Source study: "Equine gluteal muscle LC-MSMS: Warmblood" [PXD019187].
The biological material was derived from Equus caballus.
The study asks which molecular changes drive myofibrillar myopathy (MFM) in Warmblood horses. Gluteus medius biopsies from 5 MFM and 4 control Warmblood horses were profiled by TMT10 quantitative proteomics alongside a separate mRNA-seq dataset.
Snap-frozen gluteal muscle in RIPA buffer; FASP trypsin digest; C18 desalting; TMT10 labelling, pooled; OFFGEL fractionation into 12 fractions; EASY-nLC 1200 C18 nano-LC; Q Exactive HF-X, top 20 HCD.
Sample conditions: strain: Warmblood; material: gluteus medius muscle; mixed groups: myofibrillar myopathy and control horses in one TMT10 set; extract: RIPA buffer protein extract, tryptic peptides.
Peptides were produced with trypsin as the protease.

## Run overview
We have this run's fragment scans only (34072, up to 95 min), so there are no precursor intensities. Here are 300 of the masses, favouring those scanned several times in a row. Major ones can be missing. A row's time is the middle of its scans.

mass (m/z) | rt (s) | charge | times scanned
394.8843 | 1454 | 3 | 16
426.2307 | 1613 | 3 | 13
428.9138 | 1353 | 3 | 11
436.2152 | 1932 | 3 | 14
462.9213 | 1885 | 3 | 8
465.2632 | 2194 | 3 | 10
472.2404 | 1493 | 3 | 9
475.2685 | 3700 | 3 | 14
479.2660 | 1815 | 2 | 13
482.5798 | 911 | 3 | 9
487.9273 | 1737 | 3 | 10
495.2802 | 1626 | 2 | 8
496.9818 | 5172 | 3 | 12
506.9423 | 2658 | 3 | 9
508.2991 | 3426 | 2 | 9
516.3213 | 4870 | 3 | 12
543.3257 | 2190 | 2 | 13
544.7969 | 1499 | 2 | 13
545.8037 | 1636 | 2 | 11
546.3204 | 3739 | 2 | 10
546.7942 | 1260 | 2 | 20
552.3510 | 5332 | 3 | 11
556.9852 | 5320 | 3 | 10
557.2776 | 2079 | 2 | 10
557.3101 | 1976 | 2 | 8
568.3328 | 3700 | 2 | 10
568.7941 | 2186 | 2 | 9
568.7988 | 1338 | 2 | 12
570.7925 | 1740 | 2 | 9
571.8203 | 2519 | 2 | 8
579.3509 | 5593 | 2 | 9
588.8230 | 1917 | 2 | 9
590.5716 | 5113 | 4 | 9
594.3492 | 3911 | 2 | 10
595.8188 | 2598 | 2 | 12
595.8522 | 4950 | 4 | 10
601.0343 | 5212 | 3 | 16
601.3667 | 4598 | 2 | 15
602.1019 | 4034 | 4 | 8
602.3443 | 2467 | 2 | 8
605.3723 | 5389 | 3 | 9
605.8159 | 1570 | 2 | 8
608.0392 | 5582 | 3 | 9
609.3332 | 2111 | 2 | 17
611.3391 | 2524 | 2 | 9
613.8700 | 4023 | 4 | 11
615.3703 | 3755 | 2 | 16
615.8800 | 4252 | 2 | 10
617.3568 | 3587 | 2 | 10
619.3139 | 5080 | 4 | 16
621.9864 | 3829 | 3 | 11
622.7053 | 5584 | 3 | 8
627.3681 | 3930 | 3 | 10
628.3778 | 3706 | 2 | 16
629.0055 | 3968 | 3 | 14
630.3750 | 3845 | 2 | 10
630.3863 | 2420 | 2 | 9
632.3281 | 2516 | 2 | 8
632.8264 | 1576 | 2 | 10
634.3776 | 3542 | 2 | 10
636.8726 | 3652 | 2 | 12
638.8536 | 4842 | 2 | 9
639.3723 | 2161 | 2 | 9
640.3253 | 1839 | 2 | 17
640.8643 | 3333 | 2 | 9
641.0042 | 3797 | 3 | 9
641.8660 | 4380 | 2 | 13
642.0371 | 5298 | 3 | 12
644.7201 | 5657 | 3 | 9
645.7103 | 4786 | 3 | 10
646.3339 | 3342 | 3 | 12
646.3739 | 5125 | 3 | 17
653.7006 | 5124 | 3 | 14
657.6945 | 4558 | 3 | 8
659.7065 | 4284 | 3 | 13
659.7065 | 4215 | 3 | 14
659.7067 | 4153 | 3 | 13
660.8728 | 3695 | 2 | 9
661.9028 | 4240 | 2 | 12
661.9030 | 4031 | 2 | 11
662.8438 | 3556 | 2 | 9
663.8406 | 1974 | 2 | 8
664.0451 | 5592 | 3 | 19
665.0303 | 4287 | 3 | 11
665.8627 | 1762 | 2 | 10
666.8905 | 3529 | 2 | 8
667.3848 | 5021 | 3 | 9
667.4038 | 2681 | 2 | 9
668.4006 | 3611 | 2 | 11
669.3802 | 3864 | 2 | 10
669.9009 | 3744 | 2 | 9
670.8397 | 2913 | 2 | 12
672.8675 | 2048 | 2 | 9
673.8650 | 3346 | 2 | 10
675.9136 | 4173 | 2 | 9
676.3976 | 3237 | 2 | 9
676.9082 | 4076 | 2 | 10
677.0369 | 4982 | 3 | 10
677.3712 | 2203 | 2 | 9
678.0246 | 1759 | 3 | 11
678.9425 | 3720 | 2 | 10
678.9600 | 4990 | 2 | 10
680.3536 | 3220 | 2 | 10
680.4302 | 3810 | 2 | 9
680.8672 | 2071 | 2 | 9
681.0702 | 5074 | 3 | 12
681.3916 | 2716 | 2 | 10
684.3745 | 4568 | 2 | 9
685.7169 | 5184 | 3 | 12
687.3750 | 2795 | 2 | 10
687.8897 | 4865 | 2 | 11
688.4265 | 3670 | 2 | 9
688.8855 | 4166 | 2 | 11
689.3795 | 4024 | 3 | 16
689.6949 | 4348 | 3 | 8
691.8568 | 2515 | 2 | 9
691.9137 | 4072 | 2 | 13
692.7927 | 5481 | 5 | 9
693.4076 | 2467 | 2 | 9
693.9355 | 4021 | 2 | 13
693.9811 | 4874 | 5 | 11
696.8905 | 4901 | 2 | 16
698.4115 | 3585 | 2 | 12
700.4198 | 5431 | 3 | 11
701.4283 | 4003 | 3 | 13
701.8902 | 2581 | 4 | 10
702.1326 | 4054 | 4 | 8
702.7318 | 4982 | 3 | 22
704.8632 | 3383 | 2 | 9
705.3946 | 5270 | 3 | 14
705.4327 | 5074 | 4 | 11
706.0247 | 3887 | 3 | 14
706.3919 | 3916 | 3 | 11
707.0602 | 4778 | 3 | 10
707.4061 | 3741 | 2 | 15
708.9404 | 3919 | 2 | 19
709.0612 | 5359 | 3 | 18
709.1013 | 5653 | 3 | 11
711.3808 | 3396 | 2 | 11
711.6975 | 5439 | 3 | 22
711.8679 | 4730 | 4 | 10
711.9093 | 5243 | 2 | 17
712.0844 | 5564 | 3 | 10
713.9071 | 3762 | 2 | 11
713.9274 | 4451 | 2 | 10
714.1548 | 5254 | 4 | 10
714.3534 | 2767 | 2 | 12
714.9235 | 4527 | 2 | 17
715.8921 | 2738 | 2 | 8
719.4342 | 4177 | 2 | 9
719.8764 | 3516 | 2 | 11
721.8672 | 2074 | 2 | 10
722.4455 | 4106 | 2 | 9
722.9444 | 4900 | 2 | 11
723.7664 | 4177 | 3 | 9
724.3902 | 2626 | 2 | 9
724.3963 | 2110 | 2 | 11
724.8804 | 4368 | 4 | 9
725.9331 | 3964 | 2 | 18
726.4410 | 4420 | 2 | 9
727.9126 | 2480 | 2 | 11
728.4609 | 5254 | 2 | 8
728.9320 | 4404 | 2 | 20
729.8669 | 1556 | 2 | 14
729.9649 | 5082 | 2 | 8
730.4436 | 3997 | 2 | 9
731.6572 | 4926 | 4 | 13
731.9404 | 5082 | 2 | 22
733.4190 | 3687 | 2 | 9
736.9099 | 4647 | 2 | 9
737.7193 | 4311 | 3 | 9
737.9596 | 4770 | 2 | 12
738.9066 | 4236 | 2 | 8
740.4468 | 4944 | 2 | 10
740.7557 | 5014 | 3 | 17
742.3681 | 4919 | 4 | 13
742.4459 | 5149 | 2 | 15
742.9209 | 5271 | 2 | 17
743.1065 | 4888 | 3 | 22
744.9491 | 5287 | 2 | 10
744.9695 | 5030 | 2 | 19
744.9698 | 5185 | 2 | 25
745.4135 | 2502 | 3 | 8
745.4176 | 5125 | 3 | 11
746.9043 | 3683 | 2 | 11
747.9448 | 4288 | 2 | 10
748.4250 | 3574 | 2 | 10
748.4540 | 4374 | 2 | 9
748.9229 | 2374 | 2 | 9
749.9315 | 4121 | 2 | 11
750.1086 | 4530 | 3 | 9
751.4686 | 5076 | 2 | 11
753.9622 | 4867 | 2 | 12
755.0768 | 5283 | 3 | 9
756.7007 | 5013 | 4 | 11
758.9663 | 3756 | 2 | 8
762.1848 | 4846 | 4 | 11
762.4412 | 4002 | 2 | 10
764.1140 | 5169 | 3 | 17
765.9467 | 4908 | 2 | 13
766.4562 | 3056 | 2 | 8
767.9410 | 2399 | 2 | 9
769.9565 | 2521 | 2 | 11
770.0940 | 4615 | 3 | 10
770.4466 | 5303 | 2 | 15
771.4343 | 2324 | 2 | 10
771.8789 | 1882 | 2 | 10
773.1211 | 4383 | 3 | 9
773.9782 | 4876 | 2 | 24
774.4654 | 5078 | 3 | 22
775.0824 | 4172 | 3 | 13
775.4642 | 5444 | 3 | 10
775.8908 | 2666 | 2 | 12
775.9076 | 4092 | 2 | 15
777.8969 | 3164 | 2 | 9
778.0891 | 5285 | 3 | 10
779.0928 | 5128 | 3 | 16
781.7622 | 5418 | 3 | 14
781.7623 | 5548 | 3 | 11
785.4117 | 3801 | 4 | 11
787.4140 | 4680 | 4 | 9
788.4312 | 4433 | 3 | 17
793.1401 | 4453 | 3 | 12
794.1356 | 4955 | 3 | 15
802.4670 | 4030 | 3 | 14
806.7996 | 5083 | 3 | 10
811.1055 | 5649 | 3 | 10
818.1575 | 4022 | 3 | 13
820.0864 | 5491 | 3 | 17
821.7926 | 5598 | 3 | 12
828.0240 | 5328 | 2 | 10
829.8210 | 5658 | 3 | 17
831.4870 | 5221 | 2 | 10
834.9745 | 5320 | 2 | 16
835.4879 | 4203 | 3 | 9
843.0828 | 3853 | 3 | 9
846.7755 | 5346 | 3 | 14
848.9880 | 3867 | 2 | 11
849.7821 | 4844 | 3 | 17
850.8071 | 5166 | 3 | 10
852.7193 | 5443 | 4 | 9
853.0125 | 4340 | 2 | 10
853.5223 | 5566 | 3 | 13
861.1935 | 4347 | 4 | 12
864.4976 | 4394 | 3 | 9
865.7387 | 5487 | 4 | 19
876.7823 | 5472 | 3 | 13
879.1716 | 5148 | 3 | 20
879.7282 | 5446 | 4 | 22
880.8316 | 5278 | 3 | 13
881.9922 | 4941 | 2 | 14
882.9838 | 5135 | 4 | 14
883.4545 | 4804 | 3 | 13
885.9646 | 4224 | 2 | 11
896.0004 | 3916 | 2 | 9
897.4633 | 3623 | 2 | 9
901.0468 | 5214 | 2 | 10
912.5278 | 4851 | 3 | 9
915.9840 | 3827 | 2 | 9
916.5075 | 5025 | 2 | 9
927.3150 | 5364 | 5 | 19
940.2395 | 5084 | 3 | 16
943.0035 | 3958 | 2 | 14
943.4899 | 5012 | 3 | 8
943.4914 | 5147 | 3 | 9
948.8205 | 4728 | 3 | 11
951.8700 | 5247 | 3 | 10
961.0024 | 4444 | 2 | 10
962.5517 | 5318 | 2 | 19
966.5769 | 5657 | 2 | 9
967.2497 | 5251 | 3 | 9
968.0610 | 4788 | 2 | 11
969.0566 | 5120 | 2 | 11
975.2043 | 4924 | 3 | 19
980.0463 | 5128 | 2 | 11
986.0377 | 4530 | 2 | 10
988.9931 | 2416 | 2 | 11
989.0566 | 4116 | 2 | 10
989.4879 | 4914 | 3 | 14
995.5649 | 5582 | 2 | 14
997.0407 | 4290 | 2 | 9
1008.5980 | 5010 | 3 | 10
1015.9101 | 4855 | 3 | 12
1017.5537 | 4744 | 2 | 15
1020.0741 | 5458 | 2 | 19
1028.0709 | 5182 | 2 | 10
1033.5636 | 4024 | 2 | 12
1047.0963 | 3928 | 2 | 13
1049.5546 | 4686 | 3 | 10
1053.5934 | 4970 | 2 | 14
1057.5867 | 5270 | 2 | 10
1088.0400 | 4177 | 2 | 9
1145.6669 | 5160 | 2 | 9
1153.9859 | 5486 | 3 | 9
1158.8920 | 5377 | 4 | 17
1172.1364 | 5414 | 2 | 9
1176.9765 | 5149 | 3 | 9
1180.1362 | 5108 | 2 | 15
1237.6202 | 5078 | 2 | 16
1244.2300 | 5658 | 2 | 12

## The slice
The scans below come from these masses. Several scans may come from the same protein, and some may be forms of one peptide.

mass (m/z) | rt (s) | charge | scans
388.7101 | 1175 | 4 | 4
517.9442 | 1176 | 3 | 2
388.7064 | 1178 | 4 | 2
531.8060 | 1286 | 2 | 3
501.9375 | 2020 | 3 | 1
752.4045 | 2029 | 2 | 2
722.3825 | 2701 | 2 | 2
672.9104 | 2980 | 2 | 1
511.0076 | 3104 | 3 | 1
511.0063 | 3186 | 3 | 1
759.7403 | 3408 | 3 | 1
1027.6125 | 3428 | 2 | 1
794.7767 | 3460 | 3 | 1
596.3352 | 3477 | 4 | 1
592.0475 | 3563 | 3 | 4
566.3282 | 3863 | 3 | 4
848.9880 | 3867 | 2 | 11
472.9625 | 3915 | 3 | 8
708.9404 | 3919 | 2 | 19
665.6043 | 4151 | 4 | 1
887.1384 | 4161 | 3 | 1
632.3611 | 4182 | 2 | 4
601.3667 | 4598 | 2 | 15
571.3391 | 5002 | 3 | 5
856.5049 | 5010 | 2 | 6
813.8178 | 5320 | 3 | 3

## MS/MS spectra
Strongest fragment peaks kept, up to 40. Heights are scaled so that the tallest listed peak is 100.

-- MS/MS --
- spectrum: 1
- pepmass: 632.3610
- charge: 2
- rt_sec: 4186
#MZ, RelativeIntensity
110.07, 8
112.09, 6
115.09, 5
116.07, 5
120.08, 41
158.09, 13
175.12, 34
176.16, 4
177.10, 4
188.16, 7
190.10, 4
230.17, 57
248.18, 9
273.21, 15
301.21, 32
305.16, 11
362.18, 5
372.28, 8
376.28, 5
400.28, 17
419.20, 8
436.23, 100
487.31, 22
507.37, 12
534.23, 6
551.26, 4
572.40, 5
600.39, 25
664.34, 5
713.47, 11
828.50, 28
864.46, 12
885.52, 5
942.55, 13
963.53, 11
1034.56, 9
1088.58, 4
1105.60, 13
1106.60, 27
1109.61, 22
Peak annotations:
y1 +R 175.12
y4 +GGF 436.23
y5 +D 551.26
y6 +L 664.34
y8 +SL 864.46
y9 +V 963.53
b1 +[+229.1629]-A 301.21
b2 +V 400.28
b3 +S 487.31
b4 +L 600.39
b5 +L 713.47
b6 +D 828.50
b7 +G 885.52
b8 +G 942.55
y1-NH3 158.09
y2-NH3 305.16
y3-NH3 362.18
y4-NH3 419.20
y5-NH3 534.23
a1 273.21
a2 372.28
a4 572.40
imm R-NH3 112.09
imm F 120.08
cleaved tag 230.17
Likeliest peptide: [+229.1629]-AVSLLDGGFR
Reliability: confident

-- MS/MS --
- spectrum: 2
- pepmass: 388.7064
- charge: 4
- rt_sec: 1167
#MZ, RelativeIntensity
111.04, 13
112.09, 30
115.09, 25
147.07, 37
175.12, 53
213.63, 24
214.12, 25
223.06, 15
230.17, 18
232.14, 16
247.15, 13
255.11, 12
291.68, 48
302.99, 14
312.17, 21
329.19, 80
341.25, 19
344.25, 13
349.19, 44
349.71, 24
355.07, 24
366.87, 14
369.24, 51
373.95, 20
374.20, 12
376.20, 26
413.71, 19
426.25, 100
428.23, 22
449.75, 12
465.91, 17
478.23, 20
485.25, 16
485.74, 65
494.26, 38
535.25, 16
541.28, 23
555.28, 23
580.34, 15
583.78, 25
Peak annotations:
y1 +R 175.12
y2 +G 232.14
y3 +P 329.19
y4 +P 426.25
y4 2+ 213.63
y5 2+ +R 291.68
y6 2+ +D 349.19
y7 2+ +E 413.71
y8 2+ +E 478.23
y9 2+ +N 535.25
y10 2+ +P 583.78
b5 2+ 428.23
b6 2+ +D 485.74
b7 3+ +R 376.20
y3-NH3 312.17
b3-NH3 580.34
b7-NH3 2+ 555.28
imm R-NH3 112.09
cleaved tag 230.17
Likeliest peptide: [+229.1629]-RPNEEDRPPGR
Reliability: confident

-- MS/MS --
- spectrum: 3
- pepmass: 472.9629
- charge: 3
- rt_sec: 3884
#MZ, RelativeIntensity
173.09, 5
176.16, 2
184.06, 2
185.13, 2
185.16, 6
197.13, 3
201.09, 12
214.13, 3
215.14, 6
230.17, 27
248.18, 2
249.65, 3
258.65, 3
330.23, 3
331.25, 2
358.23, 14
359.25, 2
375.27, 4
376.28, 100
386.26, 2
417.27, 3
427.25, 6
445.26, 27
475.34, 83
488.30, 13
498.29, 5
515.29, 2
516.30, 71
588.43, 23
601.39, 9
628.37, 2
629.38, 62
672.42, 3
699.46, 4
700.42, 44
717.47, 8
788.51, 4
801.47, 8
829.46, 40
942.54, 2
Peak annotations:
y1 +K[+229.1629] 376.28
y2 +V 475.34
y3 +L 588.43
y4 +E 717.47
y5 +A 788.51
b1 +[+229.1629]-Q 358.23
b2 +S 445.26
b3 +A 516.30
b4 +L 629.38
b5 +A 700.42
b6 +E 829.46
b7 +L 942.54
y1-NH3 359.25
y4-H2O 699.46
b2-H2O 427.25
b3-H2O 498.29
a1 330.23
a2 417.27
a3 488.30
a4 601.39
a5 672.42
a6 801.47
int. AE-CO 173.09
int. AL 185.13
int. AE 201.09
cleaved tag 230.17
Likeliest peptide: [+229.1629]-QSALAELVK[+229.1629]
Reliability: confident

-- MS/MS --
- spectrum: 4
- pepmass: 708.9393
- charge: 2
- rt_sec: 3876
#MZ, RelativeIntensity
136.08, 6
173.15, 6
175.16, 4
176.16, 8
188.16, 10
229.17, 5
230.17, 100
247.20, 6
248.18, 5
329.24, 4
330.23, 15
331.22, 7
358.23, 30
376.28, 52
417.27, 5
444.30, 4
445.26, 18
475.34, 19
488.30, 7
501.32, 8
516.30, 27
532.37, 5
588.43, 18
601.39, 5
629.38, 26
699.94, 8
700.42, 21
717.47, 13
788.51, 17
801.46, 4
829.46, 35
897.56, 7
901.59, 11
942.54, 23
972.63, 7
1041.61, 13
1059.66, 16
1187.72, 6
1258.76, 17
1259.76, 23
Same neutral mass as scan 3, in a different charge state and at about the same time. Recurring here: scan 3's b5, b6, b7, y1, y2, y3, y4 and y5.
Peak annotations:
y1 +K[+229.1629] 376.28
y2 +V 475.34
y3 +L 588.43
y4 +E 717.47
y5 +A 788.51
y6 +L 901.59
y7 +A 972.63
y8 +S 1059.66
b1 +[+229.1629]-Q 358.23
b2 +S 445.26
b3 +A 516.30
b4 +L 629.38
b5 +A 700.42
b6 +E 829.46
b7 +L 942.54
b8 +V 1041.61
a1 330.23
a2 417.27
a3 488.30
a4 601.39
a6 801.46
parent-H2O 2+ 699.94
cleaved tag 230.17
Likeliest peptide: [+229.1629]-QSALAELVK[+229.1629]
Reliability: confident

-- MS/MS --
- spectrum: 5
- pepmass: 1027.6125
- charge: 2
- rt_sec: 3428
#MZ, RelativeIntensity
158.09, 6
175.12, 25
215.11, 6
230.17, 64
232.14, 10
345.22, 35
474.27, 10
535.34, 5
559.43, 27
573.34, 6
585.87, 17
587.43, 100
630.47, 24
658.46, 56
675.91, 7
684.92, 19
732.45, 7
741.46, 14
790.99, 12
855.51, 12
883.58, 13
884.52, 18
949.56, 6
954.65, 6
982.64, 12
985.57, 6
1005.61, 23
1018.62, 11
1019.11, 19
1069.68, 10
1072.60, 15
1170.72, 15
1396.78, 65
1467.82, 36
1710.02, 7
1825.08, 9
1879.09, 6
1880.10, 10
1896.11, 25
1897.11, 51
Peak annotations:
y1 +R 175.12
y2 +G 232.14
y3 +I 345.22
y4 +E 474.27
y5 +V 573.34
y8 +PTL 884.52
y9 +T 985.57
y10 +S 1072.60
y13 +PQV 1396.78
y14 +A 1467.82
b1 +[+229.1629]-K[+229.1629] 587.43
b2 +A 658.46
b4 +PQ 883.58
b5 +V 982.64
b6 +S 1069.68
b7 +T 1170.72
b7 2+ 585.87
b9 2+ +PT 684.92
b10 2+ +L 741.46
b11 2+ +V 790.99
b12 +E 1710.02
b12 2+ 855.51
y1-NH3 158.09
y2-NH3 215.11
b9-H2O 2+ 675.91
b10-H2O 2+ 732.45
a1 559.43
a2 630.47
a5 954.65
parent-H2O 2+ 1018.62
parent-NH3 2+ 1019.11
cleaved tag 230.17
Likeliest peptide: [+229.1629]-K[+229.1629]APQVSTPTLVEIGR
Reliability: confident

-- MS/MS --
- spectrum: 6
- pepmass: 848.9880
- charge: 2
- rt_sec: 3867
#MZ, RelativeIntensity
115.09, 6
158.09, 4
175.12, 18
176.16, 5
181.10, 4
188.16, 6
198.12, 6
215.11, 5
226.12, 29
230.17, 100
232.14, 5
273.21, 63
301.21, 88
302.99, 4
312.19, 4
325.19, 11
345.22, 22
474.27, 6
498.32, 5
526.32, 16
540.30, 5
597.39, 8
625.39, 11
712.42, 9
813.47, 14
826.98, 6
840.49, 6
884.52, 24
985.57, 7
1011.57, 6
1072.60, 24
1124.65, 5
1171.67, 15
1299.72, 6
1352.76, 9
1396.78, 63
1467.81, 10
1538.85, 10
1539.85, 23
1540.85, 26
Relative to scan 5, the neutral mass is about 357.25 Da lighter. Shared peaks include scan 5's y1, y2, y3, y4, y8, y9, y10 and y13. Shifted by that mass: that scan's b2 to 301.21 (b1 here), b4 to 526.32 (b3 here), b5 to 625.39 (b4 here), b6 to 712.42 (b5 here), b7 to 813.47 (b6 here).
Peak annotations:
y1 +R 175.12
y2 +G 232.14
y3 +I 345.22
y4 +E 474.27
y8 884.52
y9 +T 985.57
y10 +S 1072.60
y11 +V 1171.67
y12 +Q 1299.72
y13 +P 1396.78
b1 +[+229.1629]-A 301.21
b3 +PQ 526.32
b4 +V 625.39
b5 +S 712.42
b6 +T 813.47
b8 +PT 1011.57
b9 +L 1124.65
b11 +VE 1352.76
y1-NH3 158.09
y2-NH3 215.11
a1 273.21
a3 498.32
a4 597.39
parent-NH3 2+ 840.49
int. PQ-CO 198.12
int. PQ 226.12
int. PTL 312.19
int. PQV 325.19
int. PTLVE 540.30
cleaved tag 230.17
Likeliest peptide: [+229.1629]-APQVSTPTLVEIGR
Reliability: confident

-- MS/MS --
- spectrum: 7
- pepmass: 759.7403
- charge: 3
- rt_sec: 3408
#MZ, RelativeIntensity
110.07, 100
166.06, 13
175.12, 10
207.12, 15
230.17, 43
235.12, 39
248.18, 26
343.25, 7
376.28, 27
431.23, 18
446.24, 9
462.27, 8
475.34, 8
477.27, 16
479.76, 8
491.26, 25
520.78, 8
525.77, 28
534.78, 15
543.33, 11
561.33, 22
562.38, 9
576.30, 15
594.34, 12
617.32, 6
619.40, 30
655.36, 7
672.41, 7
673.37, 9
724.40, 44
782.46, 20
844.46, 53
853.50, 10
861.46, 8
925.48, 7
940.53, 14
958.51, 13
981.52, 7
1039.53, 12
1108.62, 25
Peak annotations:
y1 +K[+229.1629] 376.28
y2 +V 475.34
y3 +S 562.38
y4 +G 619.40
y5 +Y 782.46
y6 +A 853.50
y7 +S 940.53
y9 +PA 1108.62
b1 +[+229.1629]-L 343.25
b4 +SLE 672.41
b6 +GD 844.46
b7 +H 981.52
b7 2+ 491.26
b8 2+ +S 534.78
b8-H2O 2+ 525.77
b9-H2O 2+ 576.30
imm H 110.07
cleaved tag 230.17
Likeliest peptide: [+229.1629]-LSLEGDHSTPASAYGSVK[+229.1629]
Reliability: confident

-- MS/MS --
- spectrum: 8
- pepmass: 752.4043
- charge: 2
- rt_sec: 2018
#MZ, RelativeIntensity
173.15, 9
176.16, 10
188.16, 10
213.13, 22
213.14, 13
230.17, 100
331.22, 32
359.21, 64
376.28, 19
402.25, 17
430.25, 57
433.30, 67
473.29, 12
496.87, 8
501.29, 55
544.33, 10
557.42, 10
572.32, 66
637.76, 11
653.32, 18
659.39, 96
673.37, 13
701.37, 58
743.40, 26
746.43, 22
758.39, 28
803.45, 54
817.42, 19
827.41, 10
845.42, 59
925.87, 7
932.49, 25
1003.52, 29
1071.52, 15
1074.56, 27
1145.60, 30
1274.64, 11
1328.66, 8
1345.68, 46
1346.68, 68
Peak annotations:
y1 +K[+229.1629] 376.28
y2 +G 433.30
y4 +PE 659.39
y5 +S 746.43
y6 +G 803.45
y7 +E 932.49
y8 +A 1003.52
y9 +A 1074.56
y10 +A 1145.60
b1 +[+229.1629]-E 359.21
b2 +A 430.25
b3 +A 501.29
b4 +A 572.32
b5 +E 701.37
b6 +G 758.39
b7 +S 845.42
b9 +PE 1071.52
y3-H2O 544.33
b7-H2O 827.41
a1 331.22
a2 402.25
a3 473.29
a5 673.37
a7 817.42
parent-H2O 2+ 743.40
cleaved tag 230.17
Likeliest peptide: [+229.1629]-EAAAEGSPEGK[+229.1629]
Reliability: confident

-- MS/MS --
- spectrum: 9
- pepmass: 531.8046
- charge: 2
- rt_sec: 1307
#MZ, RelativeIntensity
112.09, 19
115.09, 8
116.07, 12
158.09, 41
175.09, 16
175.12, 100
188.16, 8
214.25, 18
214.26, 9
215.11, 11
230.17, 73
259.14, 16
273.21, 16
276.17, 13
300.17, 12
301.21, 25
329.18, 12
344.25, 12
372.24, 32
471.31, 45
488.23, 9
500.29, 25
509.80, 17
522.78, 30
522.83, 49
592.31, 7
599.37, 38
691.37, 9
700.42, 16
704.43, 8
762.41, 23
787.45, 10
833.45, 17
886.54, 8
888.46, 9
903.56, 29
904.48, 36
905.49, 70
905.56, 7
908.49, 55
Peak annotations:
y1 +R 175.12
y2 +T 276.17
y5 +QTS 592.31
y6 +V 691.37
y7 +A 762.41
b1 +[+229.1629]-A 301.21
b2 +A 372.24
b3 +V 471.31
b4 +Q 599.37
b5 +T 700.42
b6 +S 787.45
y1-NH3 158.09
y2-NH3 259.14
a1 273.21
a2 344.25
int. VQT 329.18
imm R-NH3 112.09
cleaved tag 230.17
Likeliest peptide: [+229.1629]-AAVQTSTR
Reliability: confident

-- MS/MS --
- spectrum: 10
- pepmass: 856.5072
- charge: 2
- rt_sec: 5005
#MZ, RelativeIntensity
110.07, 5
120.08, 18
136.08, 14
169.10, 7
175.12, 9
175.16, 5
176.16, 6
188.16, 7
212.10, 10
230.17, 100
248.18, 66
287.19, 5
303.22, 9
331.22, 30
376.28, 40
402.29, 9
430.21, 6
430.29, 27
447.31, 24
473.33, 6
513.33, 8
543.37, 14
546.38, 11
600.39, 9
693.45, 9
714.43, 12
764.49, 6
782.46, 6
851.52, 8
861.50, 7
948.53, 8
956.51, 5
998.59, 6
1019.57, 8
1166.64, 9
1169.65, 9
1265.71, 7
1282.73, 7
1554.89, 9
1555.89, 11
Peak annotations:
y1 +K[+229.1629] 376.28
y2 +A 447.31
y3 +V 546.38
y4 +F 693.45
y5 +A 764.49
y6 +S 851.52
y7 +F 998.59
y9 +GN 1169.65
y10 +L 1282.73
b1 +[+229.1629]-T 331.22
b2 +V 430.29
b3 +L 543.37
b4 +G 600.39
b5 +N 714.43
b6 +F 861.50
b7 +S 948.53
b8 +A 1019.57
b9 +F 1166.64
b10 +V 1265.71
a1 303.22
a2 402.29
imm F 120.08
cleaved tag 230.17
Likeliest peptide: [+229.1629]-TVLGNFSAFVAK[+229.1629]
Reliability: confident

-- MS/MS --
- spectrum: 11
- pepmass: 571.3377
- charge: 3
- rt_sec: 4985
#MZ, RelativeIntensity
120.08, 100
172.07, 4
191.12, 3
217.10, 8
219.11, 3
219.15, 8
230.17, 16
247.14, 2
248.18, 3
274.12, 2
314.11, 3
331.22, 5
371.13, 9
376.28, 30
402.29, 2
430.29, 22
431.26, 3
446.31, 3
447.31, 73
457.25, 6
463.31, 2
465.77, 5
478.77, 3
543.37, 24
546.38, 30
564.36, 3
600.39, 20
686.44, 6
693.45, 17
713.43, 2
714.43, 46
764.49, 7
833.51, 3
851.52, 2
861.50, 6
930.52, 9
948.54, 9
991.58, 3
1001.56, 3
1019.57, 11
The same neutral mass as scan 10, in a different charge state and at about the same time. Shared peaks include scan 10's b7, b8, y1, y2, y3, y4, y5 and y6.
Peak annotations:
y1 +K[+229.1629] 376.28
y2 +A 447.31
y3 +V 546.38
y4 +F 693.45
y5 +A 764.49
y6 +S 851.52
b1 +[+229.1629]-T 331.22
b2 +V 430.29
b3 +L 543.37
b4 +G 600.39
b5 +N 714.43
b6 +F 861.50
b7 +S 948.54
b8 +A 1019.57
y6-H2O 833.51
b7-H2O 930.52
b8-H2O 1001.56
a2 402.29
a5 686.44
a8 991.58
int. GN 172.07
int. AF-CO 191.12
int. AF 219.11
int. FV-CO 219.15
int. FV 247.14
imm F 120.08
cleaved tag 230.17
Likeliest peptide: [+229.1629]-TVLGNFSAFVAK[+229.1629]
Reliability: confident

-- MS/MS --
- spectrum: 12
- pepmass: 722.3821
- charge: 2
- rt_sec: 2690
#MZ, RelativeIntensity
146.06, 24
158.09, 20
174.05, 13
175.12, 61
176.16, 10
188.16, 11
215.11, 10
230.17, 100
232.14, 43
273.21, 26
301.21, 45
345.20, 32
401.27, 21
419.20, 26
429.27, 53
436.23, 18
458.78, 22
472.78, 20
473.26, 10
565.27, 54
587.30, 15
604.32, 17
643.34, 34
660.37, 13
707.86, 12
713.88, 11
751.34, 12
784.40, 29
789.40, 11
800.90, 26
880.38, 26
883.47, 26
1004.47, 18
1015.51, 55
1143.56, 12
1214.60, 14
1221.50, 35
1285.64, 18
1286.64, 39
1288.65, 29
Peak annotations:
y1 +R 175.12
y2 +G 232.14
y6 660.37
y7 +E 789.40
y9 +PE 1015.51
y10 +Q 1143.56
b1 +[+229.1629]-A 301.21
b2 +Q 429.27
b5 +PEE 784.40
b6 +V 883.47
y1-NH3 158.09
y2-NH3 215.11
y6-NH3 643.34
a1 273.21
a2 401.27
parent-NH3 2+ 713.88
cleaved tag 230.17
Likeliest peptide: [+229.1629]-AQPEEVISEGR
Reliability: confident

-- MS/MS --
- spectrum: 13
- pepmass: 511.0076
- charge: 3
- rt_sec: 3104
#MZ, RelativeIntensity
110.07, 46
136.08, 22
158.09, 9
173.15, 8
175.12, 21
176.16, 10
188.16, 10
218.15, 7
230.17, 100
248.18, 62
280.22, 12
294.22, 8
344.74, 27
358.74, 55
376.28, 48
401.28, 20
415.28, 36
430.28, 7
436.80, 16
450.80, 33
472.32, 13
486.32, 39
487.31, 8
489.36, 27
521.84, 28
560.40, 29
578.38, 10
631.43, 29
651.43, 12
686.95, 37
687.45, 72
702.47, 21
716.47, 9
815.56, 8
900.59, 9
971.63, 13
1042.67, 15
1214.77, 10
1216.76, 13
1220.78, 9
Peak annotations:
y1 +K[+229.1629] 376.28
y2 +L 489.36
y3 +A 560.40
y4 +A 631.43
y5 +A 702.47
y6 +L 815.56
b1 2+ +[+229.1629]-K[+229.1629] 294.22
b2 +E 716.47
b2 2+ 358.74
b3 2+ +L 415.28
b4 +A 900.59
b4 2+ 450.80
b5 +A 971.63
b5 2+ 486.32
b6 +A 1042.67
b6 2+ 521.84
b7 2+ +L 578.38
cleaved tag 230.17
Likeliest peptide: [+229.1629]-K[+229.1629]ELAAALK[+229.1629]
Reliability: confident

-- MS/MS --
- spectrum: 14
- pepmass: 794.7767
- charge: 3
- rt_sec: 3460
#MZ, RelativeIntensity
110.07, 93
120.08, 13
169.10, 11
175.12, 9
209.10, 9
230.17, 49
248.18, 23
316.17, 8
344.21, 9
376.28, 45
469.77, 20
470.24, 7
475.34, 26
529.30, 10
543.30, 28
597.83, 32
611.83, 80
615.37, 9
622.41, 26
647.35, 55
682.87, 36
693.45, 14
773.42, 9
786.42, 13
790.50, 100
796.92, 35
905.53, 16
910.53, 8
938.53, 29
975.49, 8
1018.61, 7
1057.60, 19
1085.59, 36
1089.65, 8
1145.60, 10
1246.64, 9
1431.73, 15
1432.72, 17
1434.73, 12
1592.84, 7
Peak annotations:
y1 +K[+229.1629] 376.28
y2 +V 475.34
y3 +F 622.41
y4 +A 693.45
y5 +P 790.50
y6 +D 905.53
y7 +L 1018.61
y8 +A 1089.65
b7 938.53
b7 2+ 469.77
b8 +F 1085.59
b8 2+ 543.30
b9 2+ +H 611.83
b10 2+ +A 647.35
b11 2+ +A 682.87
b13 +LD 1592.84
b13 2+ 796.92
a7 910.53
a8 1057.60
int. PA 169.10
int. HA 209.10
int. PAF 316.17
imm H 110.07
imm F 120.08
cleaved tag 230.17
Likeliest peptide: [+229.1629]-SRPAPAEFHAALDPAFVK[+229.1629]
Reliability: confident

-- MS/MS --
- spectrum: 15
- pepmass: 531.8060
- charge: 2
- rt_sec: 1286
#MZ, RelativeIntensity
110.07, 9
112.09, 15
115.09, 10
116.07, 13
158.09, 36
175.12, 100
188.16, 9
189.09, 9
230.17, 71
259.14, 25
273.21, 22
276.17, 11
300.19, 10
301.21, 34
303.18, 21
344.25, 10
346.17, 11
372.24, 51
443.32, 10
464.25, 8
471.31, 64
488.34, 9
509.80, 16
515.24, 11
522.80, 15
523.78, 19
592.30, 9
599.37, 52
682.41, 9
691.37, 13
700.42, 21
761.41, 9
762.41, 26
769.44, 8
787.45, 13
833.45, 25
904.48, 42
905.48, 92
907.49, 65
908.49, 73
Same precursor as scan 9 and at about the same time. Recurring here: scan 9's b4, b5, b6, y1, y2, y5, y6 and y7.
Peak annotations:
y1 +R 175.12
y2 +T 276.17
y4 +TS 464.25
y5 +Q 592.30
y6 +V 691.37
y7 +A 762.41
b1 +[+229.1629]-A 301.21
b2 +A 372.24
b3 +V 471.31
b4 +Q 599.37
b5 +T 700.42
b6 +S 787.45
y1-NH3 158.09
y2-NH3 259.14
y3-NH3 346.17
b5-H2O 682.41
b6-H2O 769.44
a1 273.21
a2 344.25
a3 443.32
parent-H2O 2+ 522.80
int. TS 189.09
imm R-NH3 112.09
cleaved tag 230.17
Likeliest peptide: [+229.1629]-AAVQTSTR
Reliability: confident

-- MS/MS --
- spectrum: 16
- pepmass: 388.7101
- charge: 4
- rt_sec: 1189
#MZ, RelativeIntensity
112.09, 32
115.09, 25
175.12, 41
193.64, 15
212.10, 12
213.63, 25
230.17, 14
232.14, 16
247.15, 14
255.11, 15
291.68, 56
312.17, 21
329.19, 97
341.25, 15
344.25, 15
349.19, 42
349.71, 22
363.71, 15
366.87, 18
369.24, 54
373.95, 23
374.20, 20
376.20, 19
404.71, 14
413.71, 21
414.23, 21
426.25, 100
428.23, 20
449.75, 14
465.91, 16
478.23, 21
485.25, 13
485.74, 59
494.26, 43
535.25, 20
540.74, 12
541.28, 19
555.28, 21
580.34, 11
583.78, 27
The same precursor as scan 2 and at about the same time. Shared peaks include that scan's y4, y4 2+, y5 2+, y6 2+, y7 2+, y8 2+, y9 2+ and y10 2+.
Peak annotations:
y1 +R 175.12
y2 +G 232.14
y3 +P 329.19
y4 +P 426.25
y4 2+ 213.63
y5 2+ +R 291.68
y6 2+ +D 349.19
y7 2+ +E 413.71
y8 2+ +E 478.23
y9 2+ +N 535.25
y10 2+ +P 583.78
b1 2+ +[+229.1629]-R 193.64
b4 2+ +PNE 363.71
b5 2+ +E 428.23
b6 2+ +D 485.74
b7 3+ +R 376.20
y3-NH3 312.17
y7-H2O 2+ 404.71
b3-NH3 580.34
b7-NH3 2+ 555.28
int. PN 212.10
imm R-NH3 112.09
cleaved tag 230.17
Likeliest peptide: [+229.1629]-RPNEEDRPPGR
Reliability: confident

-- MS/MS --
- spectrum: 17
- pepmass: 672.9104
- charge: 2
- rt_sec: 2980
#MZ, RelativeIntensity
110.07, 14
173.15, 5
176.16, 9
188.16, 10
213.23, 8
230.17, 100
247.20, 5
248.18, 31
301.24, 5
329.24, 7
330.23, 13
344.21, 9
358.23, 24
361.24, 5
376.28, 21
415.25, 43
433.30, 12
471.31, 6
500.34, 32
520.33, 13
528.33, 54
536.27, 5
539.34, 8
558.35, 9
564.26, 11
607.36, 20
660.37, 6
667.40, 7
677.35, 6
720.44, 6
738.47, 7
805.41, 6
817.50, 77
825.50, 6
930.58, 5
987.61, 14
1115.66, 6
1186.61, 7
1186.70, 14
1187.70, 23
Peak annotations:
y1 +K[+229.1629] 376.28
y2 +G 433.30
y3 +S 520.33
y4 +S 607.36
y5 +L 720.44
y6 +P 817.50
y7 +L 930.58
y8 +G 987.61
b1 +[+229.1629]-Q 358.23
b2 +G 415.25
b3 +L 528.33
b5 +PL 738.47
b6 +S 825.50
a1 330.23
a3 500.34
cleaved tag 230.17
Likeliest peptide: [+229.1629]-QGLPLSSGK[+229.1629]
Reliability: confident

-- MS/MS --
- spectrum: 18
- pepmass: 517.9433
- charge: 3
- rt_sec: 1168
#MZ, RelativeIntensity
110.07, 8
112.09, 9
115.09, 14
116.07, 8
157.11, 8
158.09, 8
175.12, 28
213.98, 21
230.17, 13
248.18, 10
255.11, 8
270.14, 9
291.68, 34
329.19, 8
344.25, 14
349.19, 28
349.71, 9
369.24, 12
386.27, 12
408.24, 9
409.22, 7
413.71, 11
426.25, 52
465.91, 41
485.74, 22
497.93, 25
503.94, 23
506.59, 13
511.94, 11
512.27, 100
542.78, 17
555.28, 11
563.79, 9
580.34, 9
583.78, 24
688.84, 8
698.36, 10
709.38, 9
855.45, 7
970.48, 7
Same neutral mass as scan 16, at another charge and at about the same time. Recurring here: scan 16's b6 2+, y1, y3, y4, y5 2+, y6 2+, y7 2+ and y10 2+.
Peak annotations:
y1 +R 175.12
y3 +PG 329.19
y4 +P 426.25
y5 2+ +R 291.68
y6 2+ +D 349.19
y7 2+ +E 413.71
y10 2+ +PNE 583.78
b1 +[+229.1629]-R 386.27
b5 855.45
b6 +D 970.48
b6 2+ 485.74
b7 2+ +R 563.79
y1-H2O 157.11
y1-NH3 158.09
y4-H2O 408.24
y4-NH3 409.22
b3-NH3 580.34
b4-NH3 709.38
b7-NH3 2+ 555.28
parent-H2O 3+ 511.94
parent-NH3 3+ 512.27
imm R-NH3 112.09
cleaved tag 230.17
Likeliest peptide: [+229.1629]-RPNEEDRPPGR
Reliability: confident

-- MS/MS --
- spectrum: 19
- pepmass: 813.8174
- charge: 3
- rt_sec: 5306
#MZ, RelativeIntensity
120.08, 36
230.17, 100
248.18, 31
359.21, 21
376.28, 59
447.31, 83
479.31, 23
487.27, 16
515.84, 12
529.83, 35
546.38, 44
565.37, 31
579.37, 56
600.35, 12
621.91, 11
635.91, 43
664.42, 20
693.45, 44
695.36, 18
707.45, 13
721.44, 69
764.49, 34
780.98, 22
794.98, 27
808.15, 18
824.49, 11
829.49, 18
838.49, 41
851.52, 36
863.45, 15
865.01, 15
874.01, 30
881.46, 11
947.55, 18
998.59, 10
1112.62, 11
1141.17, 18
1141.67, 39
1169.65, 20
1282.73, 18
Relative to scan 10, this peptide measures about 727.43 Da heavier. Recurring here: that scan's y2, y3, y4, y5, y6, y7, y9 and y10.
Peak annotations:
y1 +K[+229.1629] 376.28
y2 +A 447.31
y3 +V 546.38
y4 +F 693.45
y5 +A 764.49
y6 +S 851.52
y7 +F 998.59
y8 +N 1112.62
y9 +G 1169.65
y10 +L 1282.73
b1 +[+229.1629]-E 359.21
b2 +Q 487.27
b3 +L 600.35
b4 2+ +K[+229.1629] 479.31
b5 2+ +T 529.83
b6 2+ +V 579.37
b7 2+ +L 635.91
b8 2+ +G 664.42
b9 2+ +N 721.44
b10 2+ +F 794.98
b11 2+ +S 838.49
b12 2+ +A 874.01
b13 2+ +F 947.55
b11-H2O 2+ 829.49
b12-H2O 2+ 865.01
parent-NH3 3+ 808.15
imm F 120.08
cleaved tag 230.17
Likeliest peptide: [+229.1629]-EQLK[+229.1629]TVLGNFSAFVAK[+229.1629]
Reliability: confident

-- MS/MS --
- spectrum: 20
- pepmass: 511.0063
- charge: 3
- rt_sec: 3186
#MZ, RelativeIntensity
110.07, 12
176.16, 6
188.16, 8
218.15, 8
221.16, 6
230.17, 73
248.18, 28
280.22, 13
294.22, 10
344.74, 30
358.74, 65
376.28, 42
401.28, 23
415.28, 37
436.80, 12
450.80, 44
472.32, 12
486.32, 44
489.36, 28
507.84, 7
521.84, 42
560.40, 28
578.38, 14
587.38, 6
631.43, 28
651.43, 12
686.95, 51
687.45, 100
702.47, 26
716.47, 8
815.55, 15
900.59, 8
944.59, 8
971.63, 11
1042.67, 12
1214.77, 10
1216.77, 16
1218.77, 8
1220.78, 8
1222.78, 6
The same precursor as scan 13. Recurring here: that scan's b6 2+, b7 2+, y1, y2, y3, y4, y5 and y6.
Peak annotations:
y1 +K[+229.1629] 376.28
y2 +L 489.36
y3 +A 560.40
y4 +A 631.43
y5 +A 702.47
y6 +L 815.55
y7 +E 944.59
b1 2+ +[+229.1629]-K[+229.1629] 294.22
b2 +E 716.47
b2 2+ 358.74
b3 2+ +L 415.28
b4 +A 900.59
b4 2+ 450.80
b5 +A 971.63
b5 2+ 486.32
b6 +A 1042.67
b6 2+ 521.84
b7 2+ +L 578.38
cleaved tag 230.17
Likeliest peptide: [+229.1629]-K[+229.1629]ELAAALK[+229.1629]
Reliability: confident

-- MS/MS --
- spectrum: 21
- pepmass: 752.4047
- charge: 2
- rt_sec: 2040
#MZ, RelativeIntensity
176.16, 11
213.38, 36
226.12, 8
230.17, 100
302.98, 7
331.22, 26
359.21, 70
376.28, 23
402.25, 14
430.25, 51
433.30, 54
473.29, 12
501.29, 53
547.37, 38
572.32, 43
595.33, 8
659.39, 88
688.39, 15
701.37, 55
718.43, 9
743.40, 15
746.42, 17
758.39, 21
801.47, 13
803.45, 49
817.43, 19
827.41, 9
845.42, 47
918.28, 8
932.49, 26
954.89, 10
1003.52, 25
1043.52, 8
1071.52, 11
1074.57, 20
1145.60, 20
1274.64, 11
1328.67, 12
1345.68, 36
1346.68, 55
The same precursor as scan 8 and at about the same time. Shared peaks include that scan's y2, y4, y5, y6, y7, y8, y9 and y10.
Peak annotations:
y1 +K[+229.1629] 376.28
y2 +G 433.30
y4 +PE 659.39
y5 +S 746.42
y6 +G 803.45
y7 +E 932.49
y8 +A 1003.52
y9 +A 1074.57
y10 +A 1145.60
b1 +[+229.1629]-E 359.21
b2 +A 430.25
b3 +A 501.29
b4 +A 572.32
b5 +E 701.37
b6 +G 758.39
b7 +S 845.42
b9 +PE 1071.52
b7-H2O 827.41
a1 331.22
a2 402.25
a3 473.29
a7 817.43
a9 1043.52
parent-H2O 2+ 743.40
cleaved tag 230.17
Likeliest peptide: [+229.1629]-EAAAEGSPEGK[+229.1629]
Reliability: confident

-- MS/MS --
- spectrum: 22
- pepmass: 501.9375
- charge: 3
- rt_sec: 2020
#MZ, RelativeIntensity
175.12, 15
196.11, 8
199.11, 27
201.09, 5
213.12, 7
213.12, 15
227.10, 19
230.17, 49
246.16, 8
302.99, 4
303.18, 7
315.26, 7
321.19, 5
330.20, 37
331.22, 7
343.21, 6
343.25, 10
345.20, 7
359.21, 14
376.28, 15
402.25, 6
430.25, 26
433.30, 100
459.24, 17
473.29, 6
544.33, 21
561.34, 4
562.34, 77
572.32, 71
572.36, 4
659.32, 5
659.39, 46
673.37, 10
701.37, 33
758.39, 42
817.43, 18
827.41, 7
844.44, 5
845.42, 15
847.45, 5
The same neutral mass as scan 8, at another charge and at about the same time. Shared peaks include scan 8's b2, b4, b5, b6, b7, y1, y2 and y4.
Peak annotations:
y1 +K[+229.1629] 376.28
y2 +G 433.30
y3 +E 562.34
y4 +P 659.39
y4 2+ 330.20
b1 +[+229.1629]-E 359.21
b2 +A 430.25
b4 +AA 572.32
b5 +E 701.37
b6 +G 758.39
b7 +S 845.42
y3-H2O 544.33
y4-H2O 2+ 321.19
b7-H2O 827.41
a1 331.22
a2 402.25
a3 473.29
a5 673.37
a7 817.43
int. PE-CO 199.11
int. AE 201.09
int. PE 227.10
cleaved tag 230.17
Likeliest peptide: [+229.1629]-EAAAEGSPEGK[+229.1629]
Reliability: confident

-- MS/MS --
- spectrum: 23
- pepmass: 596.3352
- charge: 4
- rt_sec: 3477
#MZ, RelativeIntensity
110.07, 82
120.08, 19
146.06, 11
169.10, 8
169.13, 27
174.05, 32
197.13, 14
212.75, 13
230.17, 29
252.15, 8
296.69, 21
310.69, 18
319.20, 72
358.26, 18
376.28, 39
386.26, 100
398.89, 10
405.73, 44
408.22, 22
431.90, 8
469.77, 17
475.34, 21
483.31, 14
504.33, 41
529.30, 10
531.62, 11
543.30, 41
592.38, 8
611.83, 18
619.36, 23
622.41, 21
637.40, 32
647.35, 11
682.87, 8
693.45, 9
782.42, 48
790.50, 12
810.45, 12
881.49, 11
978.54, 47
Same neutral mass as scan 14, in a different charge state and at about the same time. The peaks in common include scan 14's b9 2+, b10 2+, b11 2+, y1, y2, y3, y4 and y5.
Peak annotations:
y1 +K[+229.1629] 376.28
y2 +V 475.34
y3 +F 622.41
y4 +A 693.45
y5 +P 790.50
b7 2+ 469.77
b8 2+ +F 543.30
b9 2+ +H 611.83
b9 3+ 408.22
b10 2+ +A 647.35
b10 3+ 431.90
b11 2+ +A 682.87
b13 3+ +LD 531.62
y1-H2O 358.26
imm H 110.07
imm F 120.08
cleaved tag 230.17
Likeliest peptide: [+229.1629]-SRPAPAEFHAALDPAFVK[+229.1629]
Reliability: confident
Probable co-eluting peptide: [+229.1629]-GVPHWPVYDQK[+229.1629], 3+, precursor 595.33. Ions: b2 386.26, b3 483.31, y2 504.33, y3 619.36, y4 782.42, y5 881.49, y6 978.54

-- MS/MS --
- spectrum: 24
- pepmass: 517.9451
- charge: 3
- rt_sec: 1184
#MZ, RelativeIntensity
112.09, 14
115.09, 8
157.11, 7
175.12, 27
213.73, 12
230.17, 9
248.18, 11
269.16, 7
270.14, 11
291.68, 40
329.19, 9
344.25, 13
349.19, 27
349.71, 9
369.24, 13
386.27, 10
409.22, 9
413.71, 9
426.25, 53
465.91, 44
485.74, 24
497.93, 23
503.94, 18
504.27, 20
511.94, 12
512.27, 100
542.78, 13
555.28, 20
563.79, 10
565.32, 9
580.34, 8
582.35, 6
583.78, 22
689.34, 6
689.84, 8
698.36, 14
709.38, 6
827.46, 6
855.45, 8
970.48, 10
The same neutral mass as scan 16, in a different charge state and at about the same time. Recurring here: that scan's b6 2+, y1, y3, y4, y5 2+, y6 2+, y7 2+ and y10 2+.
Peak annotations:
y1 +R 175.12
y3 +PG 329.19
y4 +P 426.25
y5 +R 582.35
y5 2+ 291.68
y6 2+ +D 349.19
y7 2+ +E 413.71
y10 2+ +PNE 583.78
b1 +[+229.1629]-R 386.27
b5 855.45
b6 +D 970.48
b6 2+ 485.74
b7 2+ +R 563.79
y1-H2O 157.11
y4-NH3 409.22
y5-NH3 565.32
b3-NH3 580.34
b4-NH3 709.38
b7-NH3 2+ 555.28
a5 827.46
parent-H2O 3+ 511.94
parent-NH3 3+ 512.27
imm R-NH3 112.09
cleaved tag 230.17
Likeliest peptide: [+229.1629]-RPNEEDRPPGR
Reliability: confident

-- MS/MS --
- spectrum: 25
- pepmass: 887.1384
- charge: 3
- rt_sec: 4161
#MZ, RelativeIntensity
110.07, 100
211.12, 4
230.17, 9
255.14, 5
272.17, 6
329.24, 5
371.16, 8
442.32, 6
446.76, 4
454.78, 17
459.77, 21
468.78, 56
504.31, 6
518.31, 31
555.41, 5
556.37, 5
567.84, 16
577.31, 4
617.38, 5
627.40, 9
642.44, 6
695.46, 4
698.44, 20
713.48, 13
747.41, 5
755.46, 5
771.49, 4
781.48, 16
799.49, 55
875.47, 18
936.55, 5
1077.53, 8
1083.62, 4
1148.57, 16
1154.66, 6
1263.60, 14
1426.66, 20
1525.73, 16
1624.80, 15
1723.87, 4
Peak annotations:
y2 +PR 272.17
y5 +YAA 577.31
y7 +GL 747.41
y8 +Q 875.47
y10 +SD 1077.53
y11 +A 1148.57
y12 +D 1263.60
y13 +Y 1426.66
y14 +V 1525.73
y15 +V 1624.80
y16 +V 1723.87
b4 556.37
b5 +A 627.40
b6 +A 698.44
b7 +T 799.49
b8 +H 936.55
b8 2+ 468.78
b9 2+ +V 518.31
b10 2+ +V 567.84
b11 2+ +V 617.38
y2-NH3 255.14
b7-H2O 781.48
b8-H2O 2+ 459.77
a7 771.49
imm H 110.07
cleaved tag 230.17
Likeliest peptide: [+229.1629]-LGVGAATHVVVYDASDQGLYAAPR
Reliability: confident

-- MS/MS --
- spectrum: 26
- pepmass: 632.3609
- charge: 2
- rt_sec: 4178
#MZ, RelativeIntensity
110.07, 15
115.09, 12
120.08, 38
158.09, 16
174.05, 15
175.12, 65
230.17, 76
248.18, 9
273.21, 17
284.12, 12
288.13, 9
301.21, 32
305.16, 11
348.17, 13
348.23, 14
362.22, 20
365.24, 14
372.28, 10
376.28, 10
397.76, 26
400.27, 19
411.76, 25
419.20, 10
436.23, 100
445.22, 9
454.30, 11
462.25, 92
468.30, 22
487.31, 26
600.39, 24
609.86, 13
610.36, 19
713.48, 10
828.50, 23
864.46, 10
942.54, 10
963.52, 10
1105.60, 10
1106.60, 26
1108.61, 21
Same precursor as scan 1 and at about the same time. Shared peaks include that scan's b4, b5, b6, b8, y1, y4, y8 and y9.
Peak annotations:
y1 +R 175.12
y4 +GGF 436.23
y8 864.46
y9 +V 963.52
b1 +[+229.1629]-A 301.21
b2 +V 400.27
b3 +S 487.31
b4 +L 600.39
b5 +L 713.48
b6 +D 828.50
b8 +GG 942.54
y1-NH3 158.09
y2-NH3 305.16
y4-NH3 419.20
a1 273.21
a2 372.28
imm F 120.08
cleaved tag 230.17
Likeliest peptide: [+229.1629]-AVSLLDGGFR
Reliability: confident

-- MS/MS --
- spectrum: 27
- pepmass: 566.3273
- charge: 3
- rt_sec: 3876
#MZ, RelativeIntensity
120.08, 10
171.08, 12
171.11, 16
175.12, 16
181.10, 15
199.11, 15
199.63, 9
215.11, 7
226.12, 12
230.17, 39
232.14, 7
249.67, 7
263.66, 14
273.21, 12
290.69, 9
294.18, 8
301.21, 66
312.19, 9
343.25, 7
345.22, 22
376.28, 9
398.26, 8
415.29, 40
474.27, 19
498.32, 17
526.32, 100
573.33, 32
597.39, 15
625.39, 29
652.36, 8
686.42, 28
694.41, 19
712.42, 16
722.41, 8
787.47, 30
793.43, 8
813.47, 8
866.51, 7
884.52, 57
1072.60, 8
Same neutral mass as scan 6, at another charge and at about the same time. The peaks in common include scan 6's b5, b6, y1, y2, y3, y4, y8 and y10.
Peak annotations:
y1 +R 175.12
y2 +G 232.14
y3 +I 345.22
y4 +E 474.27
y5 +V 573.33
y6 +L 686.42
y7 +T 787.47
y8 +P 884.52
y10 +ST 1072.60
b1 +[+229.1629]-A 301.21
b2 +P 398.26
b3 +Q 526.32
b4 +V 625.39
b5 +S 712.42
b6 +T 813.47
y2-NH3 215.11
y8-H2O 866.51
b5-H2O 694.41
a1 273.21
a3 498.32
a4 597.39
int. IG 171.11
int. TP-H2O 181.10
int. TP 199.11
int. PQ 226.12
int. PTL-H2O 294.18
int. PTL 312.19
cleaved tag 230.17
Likeliest peptide: [+229.1629]-APQVSTPTLVEIGR
Reliability: confident

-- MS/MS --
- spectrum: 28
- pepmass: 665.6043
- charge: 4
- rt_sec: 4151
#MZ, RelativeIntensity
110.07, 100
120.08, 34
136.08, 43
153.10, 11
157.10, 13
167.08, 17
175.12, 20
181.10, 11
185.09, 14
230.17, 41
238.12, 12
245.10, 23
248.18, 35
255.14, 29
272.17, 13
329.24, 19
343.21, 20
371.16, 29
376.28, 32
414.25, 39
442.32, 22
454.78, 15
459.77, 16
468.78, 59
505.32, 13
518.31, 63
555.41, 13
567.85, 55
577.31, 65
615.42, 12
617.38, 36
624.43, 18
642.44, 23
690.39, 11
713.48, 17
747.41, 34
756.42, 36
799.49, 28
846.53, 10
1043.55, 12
The same neutral mass as scan 25, at another charge and at about the same time. Shared peaks include that scan's b7, b8 2+, b9 2+, b10 2+, b11 2+, y2, y5 and y7.
Peak annotations:
y1 +R 175.12
y2 +P 272.17
y3 +A 343.21
y4 +A 414.25
y5 +Y 577.31
y6 +L 690.39
y7 +G 747.41
b7 799.49
b8 2+ +H 468.78
b9 2+ +V 518.31
b10 2+ +V 567.85
b11 2+ +V 617.38
b13 2+ +YD 756.42
y2-NH3 255.14
b8-H2O 2+ 459.77
int. GV 157.10
imm H 110.07
imm Y 136.08
cleaved tag 230.17
Likeliest peptide: [+229.1629]-LGVGAATHVVVYDASDQGLYAAPR
Reliability: confident

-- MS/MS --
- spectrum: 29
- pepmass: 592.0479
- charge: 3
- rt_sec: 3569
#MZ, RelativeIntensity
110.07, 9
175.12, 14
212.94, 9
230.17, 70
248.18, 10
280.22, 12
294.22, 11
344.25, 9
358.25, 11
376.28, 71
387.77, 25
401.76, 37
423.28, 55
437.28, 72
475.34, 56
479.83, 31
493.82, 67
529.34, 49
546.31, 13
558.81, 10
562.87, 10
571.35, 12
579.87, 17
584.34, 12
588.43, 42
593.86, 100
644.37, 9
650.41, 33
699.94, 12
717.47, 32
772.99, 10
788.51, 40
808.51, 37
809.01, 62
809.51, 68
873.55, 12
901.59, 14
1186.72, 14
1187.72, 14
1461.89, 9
Compared with scan 3, this peptide measures about 357.26 Da heavier. Recurring here: that scan's y1, y2, y3, y4 and y5. Moved by the same mass: that scan's b3 to 873.55 (b4 here), b6 to 1186.72 (b7 here).
Peak annotations:
y1 +K[+229.1629] 376.28
y2 +V 475.34
y3 +L 588.43
y4 +E 717.47
y5 +A 788.51
y6 +L 901.59
y9 +QSA 1187.72
b1 2+ +[+229.1629]-K[+229.1629] 294.22
b2 2+ +Q 358.25
b3 2+ +S 401.76
b4 +A 873.55
b4 2+ 437.28
b5 2+ +L 493.82
b6 2+ +A 529.34
b7 +E 1186.72
b7 2+ 593.86
b8 2+ +L 650.41
b9 2+ +V 699.94
cleaved tag 230.17
Likeliest peptide: [+229.1629]-K[+229.1629]QSALAELVK[+229.1629]
Reliability: confident

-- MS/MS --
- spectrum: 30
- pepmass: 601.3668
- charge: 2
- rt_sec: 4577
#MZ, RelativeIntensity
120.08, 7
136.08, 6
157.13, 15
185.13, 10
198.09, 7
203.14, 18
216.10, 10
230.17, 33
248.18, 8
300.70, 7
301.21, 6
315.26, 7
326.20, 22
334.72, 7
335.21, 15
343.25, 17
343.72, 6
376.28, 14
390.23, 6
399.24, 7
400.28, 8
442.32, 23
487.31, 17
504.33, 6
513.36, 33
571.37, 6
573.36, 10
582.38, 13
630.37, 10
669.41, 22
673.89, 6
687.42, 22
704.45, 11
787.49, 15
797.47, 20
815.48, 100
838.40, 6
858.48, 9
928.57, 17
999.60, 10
Peak annotations:
y2 +LA 203.14
b1 +[+229.1629]-L 343.25
b2 +V 442.32
b3 +A 513.36
b5 +SS 687.42
b6 +Q 815.48
b7 +L 928.57
b8 +A 999.60
y2-H2O 185.13
b4-H2O 582.38
b5-H2O 669.41
b6-H2O 797.47
a1 315.26
a6 787.49
int. SQ-H2O 198.09
int. SQ 216.10
cleaved tag 230.17
Likeliest peptide: [+229.1629]-LVASSQLALA
Reliability: confident

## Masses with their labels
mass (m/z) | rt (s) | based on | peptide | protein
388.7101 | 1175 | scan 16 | [+229.1629]-RPNEEDRPPGR | JSRP1
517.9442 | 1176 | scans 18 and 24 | [+229.1629]-RPNEEDRPPGR | JSRP1
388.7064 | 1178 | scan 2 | [+229.1629]-RPNEEDRPPGR | JSRP1
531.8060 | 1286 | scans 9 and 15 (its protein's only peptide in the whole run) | [+229.1629]-AAVQTSTR | UBAC1 (rests on one peptide)
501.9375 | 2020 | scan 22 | [+229.1629]-EAAAEGSPEGK[+229.1629] | JSRP1
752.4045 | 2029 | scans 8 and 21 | [+229.1629]-EAAAEGSPEGK[+229.1629] | JSRP1
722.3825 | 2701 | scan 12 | [+229.1629]-AQPEEVISEGR | MPST
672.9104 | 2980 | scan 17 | [+229.1629]-QGLPLSSGK[+229.1629] | MPST
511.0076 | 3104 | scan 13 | [+229.1629]-K[+229.1629]ELAAALK[+229.1629] | ANXA2
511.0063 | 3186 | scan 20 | [+229.1629]-K[+229.1629]ELAAALK[+229.1629] | ANXA2
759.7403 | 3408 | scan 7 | [+229.1629]-LSLEGDHSTPASAYGSVK[+229.1629] | ANXA2
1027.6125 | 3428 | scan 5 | [+229.1629]-K[+229.1629]APQVSTPTLVEIGR | ALB
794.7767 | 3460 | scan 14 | [+229.1629]-SRPAPAEFHAALDPAFVK[+229.1629] | MPST
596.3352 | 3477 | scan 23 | [+229.1629]-SRPAPAEFHAALDPAFVK[+229.1629] | MPST
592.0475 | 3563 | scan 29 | [+229.1629]-K[+229.1629]QSALAELVK[+229.1629] | ALB
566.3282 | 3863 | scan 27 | [+229.1629]-APQVSTPTLVEIGR | ALB
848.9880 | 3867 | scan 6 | [+229.1629]-APQVSTPTLVEIGR | ALB
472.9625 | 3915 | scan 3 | [+229.1629]-QSALAELVK[+229.1629] | ALB
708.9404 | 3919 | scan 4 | [+229.1629]-QSALAELVK[+229.1629] | ALB
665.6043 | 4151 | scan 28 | [+229.1629]-LGVGAATHVVVYDASDQGLYAAPR | MPST
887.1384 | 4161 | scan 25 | [+229.1629]-LGVGAATHVVVYDASDQGLYAAPR | MPST
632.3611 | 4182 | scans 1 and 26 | [+229.1629]-AVSLLDGGFR | MPST
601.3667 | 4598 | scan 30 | [+229.1629]-LVASSQLALA | ALB
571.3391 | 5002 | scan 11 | [+229.1629]-TVLGNFSAFVAK[+229.1629] | ALB
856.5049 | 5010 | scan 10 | [+229.1629]-TVLGNFSAFVAK[+229.1629] | ALB
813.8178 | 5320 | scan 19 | [+229.1629]-EQLK[+229.1629]TVLGNFSAFVAK[+229.1629] | ALB

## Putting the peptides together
- Scans 1, 12, 14, 17, 23, 25, 26 and 28: 5 peptides of Sulfurtransferase (MPST, A0A9L0RW88). These scans cover residues 456-479, 491-500, 505-531 and 650-660 of its 664 residues.
- Scans 2, 8, 16, 18, 21, 22 and 24: 2 peptides of Junctional sarcoplasmic reticulum protein 1 (JSRP1, A0A3Q2L7Y3). These scans cover residues 56-66 and 306-316 of its 326 residues.
- Scans 3, 4, 5, 6, 10, 11, 19, 27, 29 and 30: 7 peptides of Albumin (ALB, P35747). These scans cover residues 437-451, 548-557, 565-580 and 598-607 of its 607 residues.
- Scans 7, 13 and 20: 2 peptides of Annexin (ANXA2, A0A9L0RJG1). These scans cover residues 67-84 and 137-144 of its 395 residues.